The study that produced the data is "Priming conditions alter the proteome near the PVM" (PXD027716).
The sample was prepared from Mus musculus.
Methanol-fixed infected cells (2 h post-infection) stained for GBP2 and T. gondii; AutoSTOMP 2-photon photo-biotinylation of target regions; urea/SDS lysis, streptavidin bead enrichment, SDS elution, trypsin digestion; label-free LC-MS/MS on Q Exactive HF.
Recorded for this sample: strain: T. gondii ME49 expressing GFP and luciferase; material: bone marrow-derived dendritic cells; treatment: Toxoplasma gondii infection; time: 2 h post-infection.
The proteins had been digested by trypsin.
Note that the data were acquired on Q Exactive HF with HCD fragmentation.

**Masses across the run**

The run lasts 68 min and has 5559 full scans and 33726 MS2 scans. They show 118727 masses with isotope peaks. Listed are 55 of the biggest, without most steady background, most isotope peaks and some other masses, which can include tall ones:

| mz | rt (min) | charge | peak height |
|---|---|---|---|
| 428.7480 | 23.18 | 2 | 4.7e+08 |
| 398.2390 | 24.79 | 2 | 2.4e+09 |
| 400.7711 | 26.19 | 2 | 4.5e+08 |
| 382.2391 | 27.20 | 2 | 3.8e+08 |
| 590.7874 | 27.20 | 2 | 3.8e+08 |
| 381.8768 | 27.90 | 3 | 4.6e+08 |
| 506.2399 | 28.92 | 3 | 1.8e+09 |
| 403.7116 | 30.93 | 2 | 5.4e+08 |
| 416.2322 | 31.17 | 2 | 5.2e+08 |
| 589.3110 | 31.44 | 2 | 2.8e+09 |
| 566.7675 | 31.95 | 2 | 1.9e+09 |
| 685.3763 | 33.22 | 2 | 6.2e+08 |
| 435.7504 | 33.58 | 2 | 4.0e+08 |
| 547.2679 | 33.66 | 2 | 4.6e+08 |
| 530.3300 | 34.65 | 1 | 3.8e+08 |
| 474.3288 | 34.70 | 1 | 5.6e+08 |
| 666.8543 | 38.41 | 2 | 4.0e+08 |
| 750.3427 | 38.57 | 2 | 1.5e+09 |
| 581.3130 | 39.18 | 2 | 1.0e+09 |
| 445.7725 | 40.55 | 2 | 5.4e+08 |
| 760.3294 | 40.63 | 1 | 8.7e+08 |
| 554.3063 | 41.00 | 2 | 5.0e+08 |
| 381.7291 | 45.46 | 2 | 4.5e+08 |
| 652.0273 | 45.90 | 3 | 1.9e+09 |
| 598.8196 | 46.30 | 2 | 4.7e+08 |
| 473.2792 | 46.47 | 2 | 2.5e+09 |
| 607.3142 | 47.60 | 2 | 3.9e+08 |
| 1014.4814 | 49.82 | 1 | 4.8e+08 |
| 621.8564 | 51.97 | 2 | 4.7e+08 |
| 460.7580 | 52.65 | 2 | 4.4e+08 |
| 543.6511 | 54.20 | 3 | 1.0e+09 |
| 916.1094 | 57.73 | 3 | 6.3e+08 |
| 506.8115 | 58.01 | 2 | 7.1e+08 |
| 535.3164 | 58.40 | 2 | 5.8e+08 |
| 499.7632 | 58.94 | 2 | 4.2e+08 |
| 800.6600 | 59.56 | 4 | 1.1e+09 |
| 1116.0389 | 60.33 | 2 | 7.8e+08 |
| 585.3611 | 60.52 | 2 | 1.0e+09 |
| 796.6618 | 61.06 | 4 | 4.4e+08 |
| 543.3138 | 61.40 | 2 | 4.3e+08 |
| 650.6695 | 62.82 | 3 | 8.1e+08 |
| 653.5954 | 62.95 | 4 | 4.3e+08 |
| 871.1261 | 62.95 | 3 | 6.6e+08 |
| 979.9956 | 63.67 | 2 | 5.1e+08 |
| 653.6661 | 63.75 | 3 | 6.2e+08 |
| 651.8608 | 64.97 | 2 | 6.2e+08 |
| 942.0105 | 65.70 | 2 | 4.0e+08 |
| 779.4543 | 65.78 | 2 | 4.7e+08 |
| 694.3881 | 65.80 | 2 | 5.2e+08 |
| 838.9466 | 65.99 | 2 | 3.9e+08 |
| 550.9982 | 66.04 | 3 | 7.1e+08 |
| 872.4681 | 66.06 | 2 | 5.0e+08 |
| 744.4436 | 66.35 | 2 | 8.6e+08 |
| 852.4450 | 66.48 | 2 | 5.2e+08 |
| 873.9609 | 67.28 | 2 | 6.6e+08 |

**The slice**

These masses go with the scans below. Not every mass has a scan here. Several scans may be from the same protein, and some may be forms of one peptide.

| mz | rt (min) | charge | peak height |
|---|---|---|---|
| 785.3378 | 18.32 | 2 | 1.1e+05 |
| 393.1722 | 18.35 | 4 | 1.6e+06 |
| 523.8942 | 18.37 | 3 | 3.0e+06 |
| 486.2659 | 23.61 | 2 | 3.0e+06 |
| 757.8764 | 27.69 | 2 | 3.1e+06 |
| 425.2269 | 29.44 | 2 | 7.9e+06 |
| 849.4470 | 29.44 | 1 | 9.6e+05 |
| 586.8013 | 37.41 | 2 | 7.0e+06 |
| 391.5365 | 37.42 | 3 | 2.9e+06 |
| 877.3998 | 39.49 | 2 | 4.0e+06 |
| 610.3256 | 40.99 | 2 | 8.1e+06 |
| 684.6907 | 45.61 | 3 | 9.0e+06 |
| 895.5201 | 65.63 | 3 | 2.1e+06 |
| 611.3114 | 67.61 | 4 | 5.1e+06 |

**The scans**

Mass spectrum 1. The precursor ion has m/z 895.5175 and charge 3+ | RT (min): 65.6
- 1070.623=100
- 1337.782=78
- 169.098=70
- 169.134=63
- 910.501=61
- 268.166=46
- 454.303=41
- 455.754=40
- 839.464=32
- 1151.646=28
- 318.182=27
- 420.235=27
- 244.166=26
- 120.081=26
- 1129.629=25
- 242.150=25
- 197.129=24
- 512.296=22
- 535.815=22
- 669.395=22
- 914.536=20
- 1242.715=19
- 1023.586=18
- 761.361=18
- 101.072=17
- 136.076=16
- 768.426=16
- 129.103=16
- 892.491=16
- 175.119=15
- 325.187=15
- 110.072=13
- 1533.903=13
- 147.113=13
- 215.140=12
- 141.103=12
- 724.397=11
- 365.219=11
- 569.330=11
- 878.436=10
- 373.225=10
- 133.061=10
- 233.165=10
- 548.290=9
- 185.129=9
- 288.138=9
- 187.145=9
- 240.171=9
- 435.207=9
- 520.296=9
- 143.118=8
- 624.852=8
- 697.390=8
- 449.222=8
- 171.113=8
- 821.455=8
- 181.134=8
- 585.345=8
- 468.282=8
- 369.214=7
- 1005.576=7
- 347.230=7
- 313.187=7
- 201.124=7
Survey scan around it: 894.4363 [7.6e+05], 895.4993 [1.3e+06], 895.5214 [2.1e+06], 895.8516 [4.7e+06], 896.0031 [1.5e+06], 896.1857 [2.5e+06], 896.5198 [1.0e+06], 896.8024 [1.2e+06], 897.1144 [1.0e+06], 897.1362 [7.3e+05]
Peak assignments: imm(Q) = 101.072; y1-H2O = 129.103; y1 = 147.113; a2 = 171.113; internal-VPA = 268.166; internal-ALQ = 313.187; internal-QPV = 325.187; y3 = 347.230; internal-PVPA = 365.219; internal-PTGL = 369.214; internal-PTGLV = 468.282; y10++ = 535.815; b6 = 569.330; y11++ = 585.345; y13++ = 669.395; b8 = 697.390; b9 = 768.426; b10-H2O = 821.455; b10 = 839.464; b11-H2O = 892.491; b11 = 910.501; y18-H2O++ = 914.536; b12-H2O = 1005.576; b12 = 1023.586; y10 = 1070.623; b13 = 1151.646; y13 = 1337.782; y15 = 1533.903
Proposed peptide: TPTGLVGAAAALQPVPAVPSALQNISLK
Confidence: 85%
Source protein: TBC1 domain family member 2A (Tbc1d2, B1AVH7)

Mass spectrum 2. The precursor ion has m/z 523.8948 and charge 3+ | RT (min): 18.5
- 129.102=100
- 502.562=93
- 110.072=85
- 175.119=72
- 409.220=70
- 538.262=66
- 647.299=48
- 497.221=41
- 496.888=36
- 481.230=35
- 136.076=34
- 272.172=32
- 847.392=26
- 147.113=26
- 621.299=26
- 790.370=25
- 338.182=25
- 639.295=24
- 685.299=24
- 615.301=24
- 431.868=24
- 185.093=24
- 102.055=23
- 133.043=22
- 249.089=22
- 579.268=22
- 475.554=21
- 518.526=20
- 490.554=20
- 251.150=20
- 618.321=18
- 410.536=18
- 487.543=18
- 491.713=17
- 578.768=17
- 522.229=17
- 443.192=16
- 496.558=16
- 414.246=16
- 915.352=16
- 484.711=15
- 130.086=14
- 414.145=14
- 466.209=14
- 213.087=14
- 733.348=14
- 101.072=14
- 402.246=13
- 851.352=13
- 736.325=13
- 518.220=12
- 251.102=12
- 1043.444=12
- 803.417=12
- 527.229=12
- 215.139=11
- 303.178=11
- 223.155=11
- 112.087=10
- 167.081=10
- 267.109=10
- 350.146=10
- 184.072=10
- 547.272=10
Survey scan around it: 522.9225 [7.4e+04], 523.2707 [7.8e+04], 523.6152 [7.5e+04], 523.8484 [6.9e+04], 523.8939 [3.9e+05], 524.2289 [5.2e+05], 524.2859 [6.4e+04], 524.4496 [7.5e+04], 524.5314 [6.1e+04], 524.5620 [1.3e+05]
Peak assignments: imm(E) = 102.055; imm(H) = 110.072; imm(R-NH3) = 112.087; imm(Y) = 136.076; y1 = 175.119; b2-CH4SO = 213.087; a2 = 249.089; y2 = 338.182; b3-CH4SO = 350.146; y3 = 409.220; b3 = 414.145; y10+++ = 431.868; b7++ = 443.192; precursor-CH4SO+++ = 502.562; precursor-NH3+++ = 518.220; y8++ = 522.229; b4 = 527.229; y4 = 538.262; y9++ = 578.768; y9++ isotope = 579.268; y10-CH4SO++ = 615.301; y5-CH4SO = 621.299; y10++ = 647.299; y5 = 685.299; y6-CH4SO = 736.325; y7-CH4SO = 851.352; y7 = 915.352; y8 = 1043.444
Proposed peptide: M(+15.99)EHLKDDM(+15.99)EAYR
Confidence: 99%
Source protein: TBC1 domain family member 2A (Tbc1d2, B1AVH7)

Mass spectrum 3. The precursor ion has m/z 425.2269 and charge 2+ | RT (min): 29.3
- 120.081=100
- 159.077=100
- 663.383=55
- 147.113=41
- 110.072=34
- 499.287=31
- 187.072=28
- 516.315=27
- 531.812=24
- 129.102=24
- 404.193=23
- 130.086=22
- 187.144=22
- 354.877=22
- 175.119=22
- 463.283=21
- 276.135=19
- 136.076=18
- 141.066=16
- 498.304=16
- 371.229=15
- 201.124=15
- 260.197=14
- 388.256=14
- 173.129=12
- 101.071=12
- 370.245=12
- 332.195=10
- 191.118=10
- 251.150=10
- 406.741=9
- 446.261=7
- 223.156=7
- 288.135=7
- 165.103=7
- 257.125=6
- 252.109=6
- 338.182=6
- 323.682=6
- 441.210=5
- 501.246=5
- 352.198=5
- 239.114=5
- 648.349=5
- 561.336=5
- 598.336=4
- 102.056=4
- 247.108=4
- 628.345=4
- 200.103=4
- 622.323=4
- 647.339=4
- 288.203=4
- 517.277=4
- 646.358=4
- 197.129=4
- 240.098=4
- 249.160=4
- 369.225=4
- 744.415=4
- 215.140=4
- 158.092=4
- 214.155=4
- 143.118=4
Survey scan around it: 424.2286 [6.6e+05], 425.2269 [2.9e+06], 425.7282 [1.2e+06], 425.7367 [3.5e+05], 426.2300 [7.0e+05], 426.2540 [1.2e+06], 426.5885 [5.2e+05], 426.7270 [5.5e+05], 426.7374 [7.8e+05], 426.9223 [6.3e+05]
Peak assignments: imm(Q) = 101.071; imm(F) = 120.081; y1-H2O = 129.102; y1-NH3 = 130.086; y1 = 147.113; a2 = 159.077; b2 = 187.072; internal-QQ = 257.125; y2 = 260.197; internal-FQ = 276.135; y5-NH3++ = 323.682; y5++ = 332.195; y3-H2O = 370.245; y3-NH3 = 371.229; y3 = 388.256; internal-FQQ = 404.193; y4-H2O = 498.304; y4-NH3 = 499.287; y4 = 516.315; internal-FQQI = 517.277; y5-NH3 = 646.358; y5 = 663.383
Proposed peptide: DAFQQIK
Confidence: 99%
Source protein: Dipeptidyl peptidase 2 (Dpp7, Q9ET22)

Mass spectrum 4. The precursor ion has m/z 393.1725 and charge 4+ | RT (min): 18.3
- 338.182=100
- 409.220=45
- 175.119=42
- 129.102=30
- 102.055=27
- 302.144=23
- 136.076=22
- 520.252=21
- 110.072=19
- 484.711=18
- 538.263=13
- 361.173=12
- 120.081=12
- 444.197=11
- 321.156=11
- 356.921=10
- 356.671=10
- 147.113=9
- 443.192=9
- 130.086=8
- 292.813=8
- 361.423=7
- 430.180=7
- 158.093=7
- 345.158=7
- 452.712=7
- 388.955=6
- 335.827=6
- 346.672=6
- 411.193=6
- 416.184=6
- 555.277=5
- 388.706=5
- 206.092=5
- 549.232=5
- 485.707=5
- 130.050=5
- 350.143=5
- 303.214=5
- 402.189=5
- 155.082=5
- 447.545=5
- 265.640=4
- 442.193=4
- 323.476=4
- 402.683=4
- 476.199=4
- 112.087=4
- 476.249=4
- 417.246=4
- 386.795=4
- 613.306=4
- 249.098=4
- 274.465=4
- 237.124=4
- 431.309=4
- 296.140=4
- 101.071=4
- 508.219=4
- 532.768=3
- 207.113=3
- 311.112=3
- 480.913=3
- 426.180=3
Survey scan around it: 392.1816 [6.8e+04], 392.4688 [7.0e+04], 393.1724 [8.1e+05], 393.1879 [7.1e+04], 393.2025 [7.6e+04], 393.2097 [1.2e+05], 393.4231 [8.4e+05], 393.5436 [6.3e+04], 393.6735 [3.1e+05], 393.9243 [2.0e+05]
The same neutral mass as scan 2, at another charge and at about the same time. Recurring here: scan 2's b7++, y1, y2, y3 and y4.
Peak assignments: imm(E) = 102.055; imm(H) = 110.072; imm(R-NH3) = 112.087; imm(Y) = 136.076; y1-NH3 = 158.093; y1 = 175.119; y2-NH3 = 321.156; y2 = 338.182; b3-CH4SO = 350.143; y3 = 409.220; b7++ = 443.192; y4-H2O = 520.252; y4 = 538.263
Proposed peptide: M(+15.99)EHLKDDM(+15.99)EAYR
Confidence: 90%
Source protein: TBC1 domain family member 2A (Tbc1d2, B1AVH7)

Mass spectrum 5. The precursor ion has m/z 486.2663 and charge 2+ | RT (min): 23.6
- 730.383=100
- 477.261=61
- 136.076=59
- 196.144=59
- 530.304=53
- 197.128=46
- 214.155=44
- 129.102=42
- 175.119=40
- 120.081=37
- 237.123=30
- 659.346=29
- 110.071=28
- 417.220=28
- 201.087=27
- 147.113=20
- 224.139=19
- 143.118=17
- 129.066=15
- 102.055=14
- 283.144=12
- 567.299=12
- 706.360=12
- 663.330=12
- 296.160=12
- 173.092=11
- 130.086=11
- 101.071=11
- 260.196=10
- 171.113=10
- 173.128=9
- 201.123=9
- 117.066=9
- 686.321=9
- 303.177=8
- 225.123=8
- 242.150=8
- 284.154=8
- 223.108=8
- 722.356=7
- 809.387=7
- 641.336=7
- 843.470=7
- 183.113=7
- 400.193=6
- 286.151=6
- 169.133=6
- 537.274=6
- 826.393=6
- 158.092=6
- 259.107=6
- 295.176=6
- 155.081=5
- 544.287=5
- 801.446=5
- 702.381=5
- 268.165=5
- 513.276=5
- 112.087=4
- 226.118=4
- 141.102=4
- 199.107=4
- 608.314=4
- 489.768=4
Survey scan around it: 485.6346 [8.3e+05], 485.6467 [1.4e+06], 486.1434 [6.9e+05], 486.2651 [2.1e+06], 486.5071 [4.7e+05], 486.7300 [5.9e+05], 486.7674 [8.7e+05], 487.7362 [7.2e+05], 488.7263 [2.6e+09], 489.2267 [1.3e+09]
Peak assignments: a1 = 101.071; imm(E) = 102.055; imm(R-NH3) = 112.087; y1-NH3 = 158.092; internal-AE-CO = 173.092; y1 = 175.119; internal-AE = 201.087; a2 = 214.155; b2-H2O = 224.139; b2-NH3 = 225.123; b2 = 242.150; y2-NH3 = 286.151; b3-H2O = 295.176; b3-NH3 = 296.160; y2 = 303.177; y3-NH3 = 400.193; y3 = 417.220; precursor-H2O++ = 477.261; y4-NH3 = 513.276; y4 = 530.304; y5-H2O = 641.336; y5 = 659.346; y6 = 730.383; y7 = 843.470
Proposed peptide: QIAELNQR
Confidence: 99%
Source protein: TBC1 domain family member 2A (Tbc1d2, B1AVH7)

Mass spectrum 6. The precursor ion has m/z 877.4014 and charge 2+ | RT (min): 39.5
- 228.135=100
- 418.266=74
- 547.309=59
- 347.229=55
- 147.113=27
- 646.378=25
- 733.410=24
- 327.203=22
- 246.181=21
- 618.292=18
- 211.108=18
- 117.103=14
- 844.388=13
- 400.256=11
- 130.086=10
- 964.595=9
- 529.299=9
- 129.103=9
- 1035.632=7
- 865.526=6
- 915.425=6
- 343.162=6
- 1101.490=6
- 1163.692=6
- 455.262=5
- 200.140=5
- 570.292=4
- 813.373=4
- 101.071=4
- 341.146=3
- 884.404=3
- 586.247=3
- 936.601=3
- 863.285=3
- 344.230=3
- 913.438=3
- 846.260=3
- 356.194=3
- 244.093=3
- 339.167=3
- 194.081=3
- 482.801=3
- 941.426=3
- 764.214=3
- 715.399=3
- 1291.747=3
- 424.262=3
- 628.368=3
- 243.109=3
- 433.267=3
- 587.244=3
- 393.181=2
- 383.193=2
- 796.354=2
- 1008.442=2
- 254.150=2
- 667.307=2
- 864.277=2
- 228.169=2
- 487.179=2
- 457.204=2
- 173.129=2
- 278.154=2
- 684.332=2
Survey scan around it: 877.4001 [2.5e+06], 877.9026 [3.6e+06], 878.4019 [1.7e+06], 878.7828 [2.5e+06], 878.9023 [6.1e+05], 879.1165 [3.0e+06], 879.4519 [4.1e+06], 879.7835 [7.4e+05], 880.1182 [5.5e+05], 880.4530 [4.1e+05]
Peak assignments: imm(Q) = 101.071; y1-H2O = 129.103; y1-NH3 = 130.086; y1 = 147.113; a2 = 200.140; b2-NH3 = 211.108; b2 = 228.135; y2-H2O = 228.169; internal-QD = 244.093; y2 = 246.181; b3 = 327.203; internal-VQD = 343.162; y3 = 347.229; internal-QVQ = 356.194; y4-H2O = 400.256; y4 = 418.266; b4 = 455.262; internal-VQDN = 457.204; internal-QDNE = 487.179; y5-H2O = 529.299; y5 = 547.309; b5 = 570.292; y6-H2O = 628.368; y6 = 646.378; b6-NH3 = 667.307; b6 = 684.332; y7-H2O = 715.399; y7 = 733.410; b7-NH3 = 796.354; b7 = 813.373; y8 = 884.404; y9 = 941.426
Proposed peptide: VQVQDNEGC(+47.98)SVEATVK
Confidence: 90%
Source protein: Filamin-A (Flna, Q8BTM8)

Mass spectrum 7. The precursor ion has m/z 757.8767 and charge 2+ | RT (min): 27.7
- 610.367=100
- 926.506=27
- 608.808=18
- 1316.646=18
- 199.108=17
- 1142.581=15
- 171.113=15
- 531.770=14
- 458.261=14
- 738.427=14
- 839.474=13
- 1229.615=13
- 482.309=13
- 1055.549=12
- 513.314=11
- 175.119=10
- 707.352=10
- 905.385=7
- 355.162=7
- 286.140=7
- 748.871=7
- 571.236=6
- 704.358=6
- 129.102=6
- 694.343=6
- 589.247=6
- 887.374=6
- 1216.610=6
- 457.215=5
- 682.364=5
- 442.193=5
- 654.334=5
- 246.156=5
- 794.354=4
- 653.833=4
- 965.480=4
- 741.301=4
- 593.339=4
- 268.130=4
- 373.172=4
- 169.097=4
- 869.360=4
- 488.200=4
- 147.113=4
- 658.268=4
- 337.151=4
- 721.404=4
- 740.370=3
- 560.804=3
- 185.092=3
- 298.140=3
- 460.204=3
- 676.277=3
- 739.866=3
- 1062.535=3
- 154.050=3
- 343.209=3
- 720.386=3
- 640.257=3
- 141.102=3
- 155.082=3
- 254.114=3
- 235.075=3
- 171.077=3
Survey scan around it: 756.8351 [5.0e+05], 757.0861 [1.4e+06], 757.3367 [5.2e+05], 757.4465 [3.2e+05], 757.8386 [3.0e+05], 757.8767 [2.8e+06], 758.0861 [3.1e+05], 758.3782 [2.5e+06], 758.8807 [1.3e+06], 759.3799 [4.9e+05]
Peak assignments: internal-PG = 155.082; a2 = 171.113; y1 = 175.119; internal-PS = 185.092; b2 = 199.108; y2 = 246.156; b3-H2O = 268.130; b3 = 286.140; b4-H2O = 355.162; b4 = 373.172; b5-H2O = 442.193; b5 = 460.204; internal-PSSSE = 488.200; y5 = 513.314; b6-H2O = 571.236; b6 = 589.247; y6-NH3 = 593.339; y6 = 610.367; b7-H2O = 658.268; b7 = 676.277; y14++ = 707.352; y7-NH3 = 721.404; y7 = 738.427; precursor-H2O++ = 748.871; y8 = 839.474; b9-H2O = 887.374; b9 = 905.385; y9 = 926.506; y10 = 1055.549; y11 = 1142.581; y12 = 1229.615; y13 = 1316.646
Proposed peptide: TPSSSESTQPPGLAR
Confidence: 99%
Source protein: TBC1 domain family member 2A (Tbc1d2, B1AVH7)

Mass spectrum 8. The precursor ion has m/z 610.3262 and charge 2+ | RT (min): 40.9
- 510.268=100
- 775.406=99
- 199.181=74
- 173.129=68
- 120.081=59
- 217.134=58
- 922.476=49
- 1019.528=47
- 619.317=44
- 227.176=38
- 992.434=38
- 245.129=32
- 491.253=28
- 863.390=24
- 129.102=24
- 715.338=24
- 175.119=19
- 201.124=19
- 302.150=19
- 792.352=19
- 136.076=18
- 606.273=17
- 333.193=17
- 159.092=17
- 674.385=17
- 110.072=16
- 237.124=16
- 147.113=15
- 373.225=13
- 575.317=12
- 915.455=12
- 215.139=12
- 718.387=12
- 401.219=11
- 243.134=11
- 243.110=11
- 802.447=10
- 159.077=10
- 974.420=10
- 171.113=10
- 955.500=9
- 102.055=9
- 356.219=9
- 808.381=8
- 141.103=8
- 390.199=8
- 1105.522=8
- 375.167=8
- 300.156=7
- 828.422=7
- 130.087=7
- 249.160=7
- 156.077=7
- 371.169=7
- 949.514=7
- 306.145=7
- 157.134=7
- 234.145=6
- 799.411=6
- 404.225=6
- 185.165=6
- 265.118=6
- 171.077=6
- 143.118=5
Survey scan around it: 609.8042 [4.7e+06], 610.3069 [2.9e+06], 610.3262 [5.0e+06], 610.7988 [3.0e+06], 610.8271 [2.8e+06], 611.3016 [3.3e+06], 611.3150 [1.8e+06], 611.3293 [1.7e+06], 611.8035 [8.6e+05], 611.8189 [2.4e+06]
Peak assignments: imm(F) = 120.081; a2 = 173.129; y1 = 175.119; b2 = 201.124; internal-PF-CO = 217.134; internal-PF = 245.129; internal-PFG = 302.150; internal-PFGV = 401.219; y3 = 404.225; y4 = 491.253; y9++ = 510.268; y5 = 619.317; y6 = 718.387; y7 = 775.406; y8 = 922.476; y9 = 1019.528
Proposed peptide: SLPFGVQSTQR
Confidence: 99%
Source protein: Dipeptidyl peptidase 2 (Dpp7, Q9ET22)
Another precursor seems to contribute: ILEAWDTNEK, charge 2, m/z 609.80; its peaks: y1 = 147.113; b2 = 227.176; b3 = 356.219; y3 = 390.199; y5 = 606.273; y6 = 792.352; y7 = 863.390; y8 = 992.434; y9 = 1105.522

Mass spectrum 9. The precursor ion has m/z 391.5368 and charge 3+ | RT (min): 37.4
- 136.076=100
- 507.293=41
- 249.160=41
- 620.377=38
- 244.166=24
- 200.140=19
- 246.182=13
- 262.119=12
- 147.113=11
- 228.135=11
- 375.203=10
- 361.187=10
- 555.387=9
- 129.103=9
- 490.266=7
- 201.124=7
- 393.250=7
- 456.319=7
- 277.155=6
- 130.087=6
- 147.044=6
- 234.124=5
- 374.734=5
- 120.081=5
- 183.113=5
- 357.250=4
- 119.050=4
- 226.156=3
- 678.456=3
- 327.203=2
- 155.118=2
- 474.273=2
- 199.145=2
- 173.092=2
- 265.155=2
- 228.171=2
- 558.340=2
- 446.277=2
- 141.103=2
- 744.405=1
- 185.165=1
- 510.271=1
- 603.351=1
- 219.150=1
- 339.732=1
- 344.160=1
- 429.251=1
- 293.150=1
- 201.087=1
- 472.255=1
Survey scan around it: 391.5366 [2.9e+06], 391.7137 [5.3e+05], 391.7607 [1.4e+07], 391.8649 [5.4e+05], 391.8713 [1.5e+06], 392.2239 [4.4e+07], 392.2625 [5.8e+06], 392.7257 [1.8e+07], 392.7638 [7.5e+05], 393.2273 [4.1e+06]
Peak assignments: y1-H2O = 129.103; y1-NH3 = 130.087; y1 = 147.113; a2 = 201.124; y4 = 558.340; y6 = 744.405
Proposed peptide: DLAEDAPWKK
Confidence: 90%
Source protein: Filamin-A (Flna, Q8BTM8) (or a close relative)
Another precursor seems to contribute: NLVVIPK, charge 2, m/z 391.76; its peaks: b2 = 228.135; y2 = 244.166; b3 = 327.203; y3 = 357.250; y4 = 456.319; y5 = 555.387

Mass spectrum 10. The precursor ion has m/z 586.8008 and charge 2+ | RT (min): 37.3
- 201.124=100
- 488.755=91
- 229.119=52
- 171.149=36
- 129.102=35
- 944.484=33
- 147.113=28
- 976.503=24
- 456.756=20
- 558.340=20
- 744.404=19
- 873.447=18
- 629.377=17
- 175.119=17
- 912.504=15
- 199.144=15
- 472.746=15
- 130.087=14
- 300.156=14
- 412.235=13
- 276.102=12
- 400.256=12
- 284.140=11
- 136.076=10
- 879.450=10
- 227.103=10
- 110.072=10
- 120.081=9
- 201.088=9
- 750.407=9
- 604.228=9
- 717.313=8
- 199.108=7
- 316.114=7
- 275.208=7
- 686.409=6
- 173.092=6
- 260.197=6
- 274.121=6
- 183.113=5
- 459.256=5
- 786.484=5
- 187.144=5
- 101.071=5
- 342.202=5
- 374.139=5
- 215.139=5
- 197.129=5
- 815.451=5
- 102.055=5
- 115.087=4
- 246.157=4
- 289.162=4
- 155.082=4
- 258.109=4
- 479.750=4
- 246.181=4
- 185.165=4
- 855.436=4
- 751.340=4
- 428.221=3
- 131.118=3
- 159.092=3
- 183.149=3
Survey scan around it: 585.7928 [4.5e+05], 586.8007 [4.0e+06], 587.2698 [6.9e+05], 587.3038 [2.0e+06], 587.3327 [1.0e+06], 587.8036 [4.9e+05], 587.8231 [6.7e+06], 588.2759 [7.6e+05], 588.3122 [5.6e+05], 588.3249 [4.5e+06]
Same neutral mass as scan 9, in a different charge state and at about the same time. Recurring here: scan 9's y1, y4 and y6.
Peak assignments: imm(E) = 102.055; y1-H2O = 129.102; y1-NH3 = 130.087; y1 = 147.113; imm(W) = 159.092; a2 = 201.124; b2 = 229.119; y2 = 275.208; b3 = 300.156; internal-AED = 316.114; internal-PWK = 412.235; y7-H2O++ = 428.221; y8++ = 472.746; y4 = 558.340; y5 = 629.377; y6 = 744.404; y7-H2O = 855.436; y7 = 873.447; y8 = 944.484
Proposed peptide: DLAEDAPWKK
Confidence: 99%
Source protein: Filamin-A (Flna, Q8BTM8) (or a close relative)

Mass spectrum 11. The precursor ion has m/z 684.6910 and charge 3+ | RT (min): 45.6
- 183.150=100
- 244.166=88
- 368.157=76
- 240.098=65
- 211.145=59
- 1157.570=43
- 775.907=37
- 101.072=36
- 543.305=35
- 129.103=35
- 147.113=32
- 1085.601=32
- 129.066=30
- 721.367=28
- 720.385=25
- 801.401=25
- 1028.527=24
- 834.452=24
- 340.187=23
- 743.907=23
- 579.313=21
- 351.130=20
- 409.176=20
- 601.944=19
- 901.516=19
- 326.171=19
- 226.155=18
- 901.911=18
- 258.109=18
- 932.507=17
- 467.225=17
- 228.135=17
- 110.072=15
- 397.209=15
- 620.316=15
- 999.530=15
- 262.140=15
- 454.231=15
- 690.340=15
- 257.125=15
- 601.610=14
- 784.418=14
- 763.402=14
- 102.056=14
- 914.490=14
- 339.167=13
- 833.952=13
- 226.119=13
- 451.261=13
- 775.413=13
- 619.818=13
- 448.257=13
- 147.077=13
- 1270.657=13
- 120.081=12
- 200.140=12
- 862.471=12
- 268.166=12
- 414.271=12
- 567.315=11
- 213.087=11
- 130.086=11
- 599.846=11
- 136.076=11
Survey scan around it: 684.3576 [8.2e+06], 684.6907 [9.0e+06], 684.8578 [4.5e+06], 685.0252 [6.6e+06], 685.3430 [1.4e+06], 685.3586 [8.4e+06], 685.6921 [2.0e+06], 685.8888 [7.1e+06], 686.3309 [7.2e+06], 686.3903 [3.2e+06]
Peak assignments: imm(Q) = 101.072; a1 = 102.056; imm(H) = 110.072; y1-H2O = 129.103; y1-NH3 = 130.086; y1 = 147.113; b2-H2O = 240.098; b2 = 258.109; y2 = 262.140; b3-H2O = 368.157; y3 = 409.176; b4-H2O = 467.225; y10-NH3++ = 619.818; y10-NH3++ isotope = 620.316; y12++ = 720.385; y6 = 763.402; y13-H2O++ = 775.413; y13-NH3++ = 775.907; y13++ = 784.418; y14++ = 833.952; y14++ isotope = 834.452; y7 = 862.471; y8 = 999.530
Proposed peptide: EQQVQALQQHVQLLM(+15.99)DK
Confidence: 99%
Source protein: TBC1 domain family member 2A (Tbc1d2, B1AVH7)
Another precursor seems to contribute: PLENLEEEGLPK, charge 2, m/z 684.36; its peaks: b2 = 211.145; y2 = 244.166; b3 = 340.187; y4 = 414.271; b4 = 454.231; b5 = 567.315; y7 = 801.401; y8 = 914.490; y9 = 1028.527; y10 = 1157.570; y11 = 1270.657

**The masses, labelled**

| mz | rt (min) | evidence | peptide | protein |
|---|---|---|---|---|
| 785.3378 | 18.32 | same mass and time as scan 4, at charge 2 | M(+15.99)EHLKDDM(+15.99)EAYR | Tbc1d2 |
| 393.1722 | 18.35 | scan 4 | M(+15.99)EHLKDDM(+15.99)EAYR | Tbc1d2 |
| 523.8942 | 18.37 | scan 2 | M(+15.99)EHLKDDM(+15.99)EAYR | Tbc1d2 |
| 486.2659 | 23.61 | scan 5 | QIAELNQR | Tbc1d2 |
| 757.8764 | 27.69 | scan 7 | TPSSSESTQPPGLAR | Tbc1d2 |
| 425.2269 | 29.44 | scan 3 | DAFQQIK | Dpp7 |
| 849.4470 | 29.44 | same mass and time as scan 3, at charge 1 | DAFQQIK | Dpp7 |
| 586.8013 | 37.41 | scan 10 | DLAEDAPWKK | Flna (or a close relative) |
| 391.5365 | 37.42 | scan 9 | DLAEDAPWKK | Flna (or a close relative) |
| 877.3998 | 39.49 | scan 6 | VQVQDNEGC(+47.98)SVEATVK | Flna |
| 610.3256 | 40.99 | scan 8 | SLPFGVQSTQR | Dpp7 |
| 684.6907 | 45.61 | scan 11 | EQQVQALQQHVQLLM(+15.99)DK | Tbc1d2 |
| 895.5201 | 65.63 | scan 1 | TPTGLVGAAAALQPVPAVPSALQNISLK | Tbc1d2 |
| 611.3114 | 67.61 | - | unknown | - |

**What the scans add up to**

- Scans 1, 2, 4, 5, 7 and 11: 5 peptides of TBC1 domain family member 2A (Tbc1d2, B1AVH7). These scans cover residues 8-22, 185-212, 371-378, 397-413 and 450-461 of its 922 residues.
- Scans 3 and 8: 2 peptides of Dipeptidyl peptidase 2 (Dpp7, Q9ET22). These scans cover residues 123-133 and 232-238 of its 506 residues.
- Scans 6, 9 and 10: 2 peptides of Filamin-A (Flna, Q8BTM8). These scans cover residues 34-43 and 709-724 of its 2647 residues. 1 of the peptides could also come from a close relative.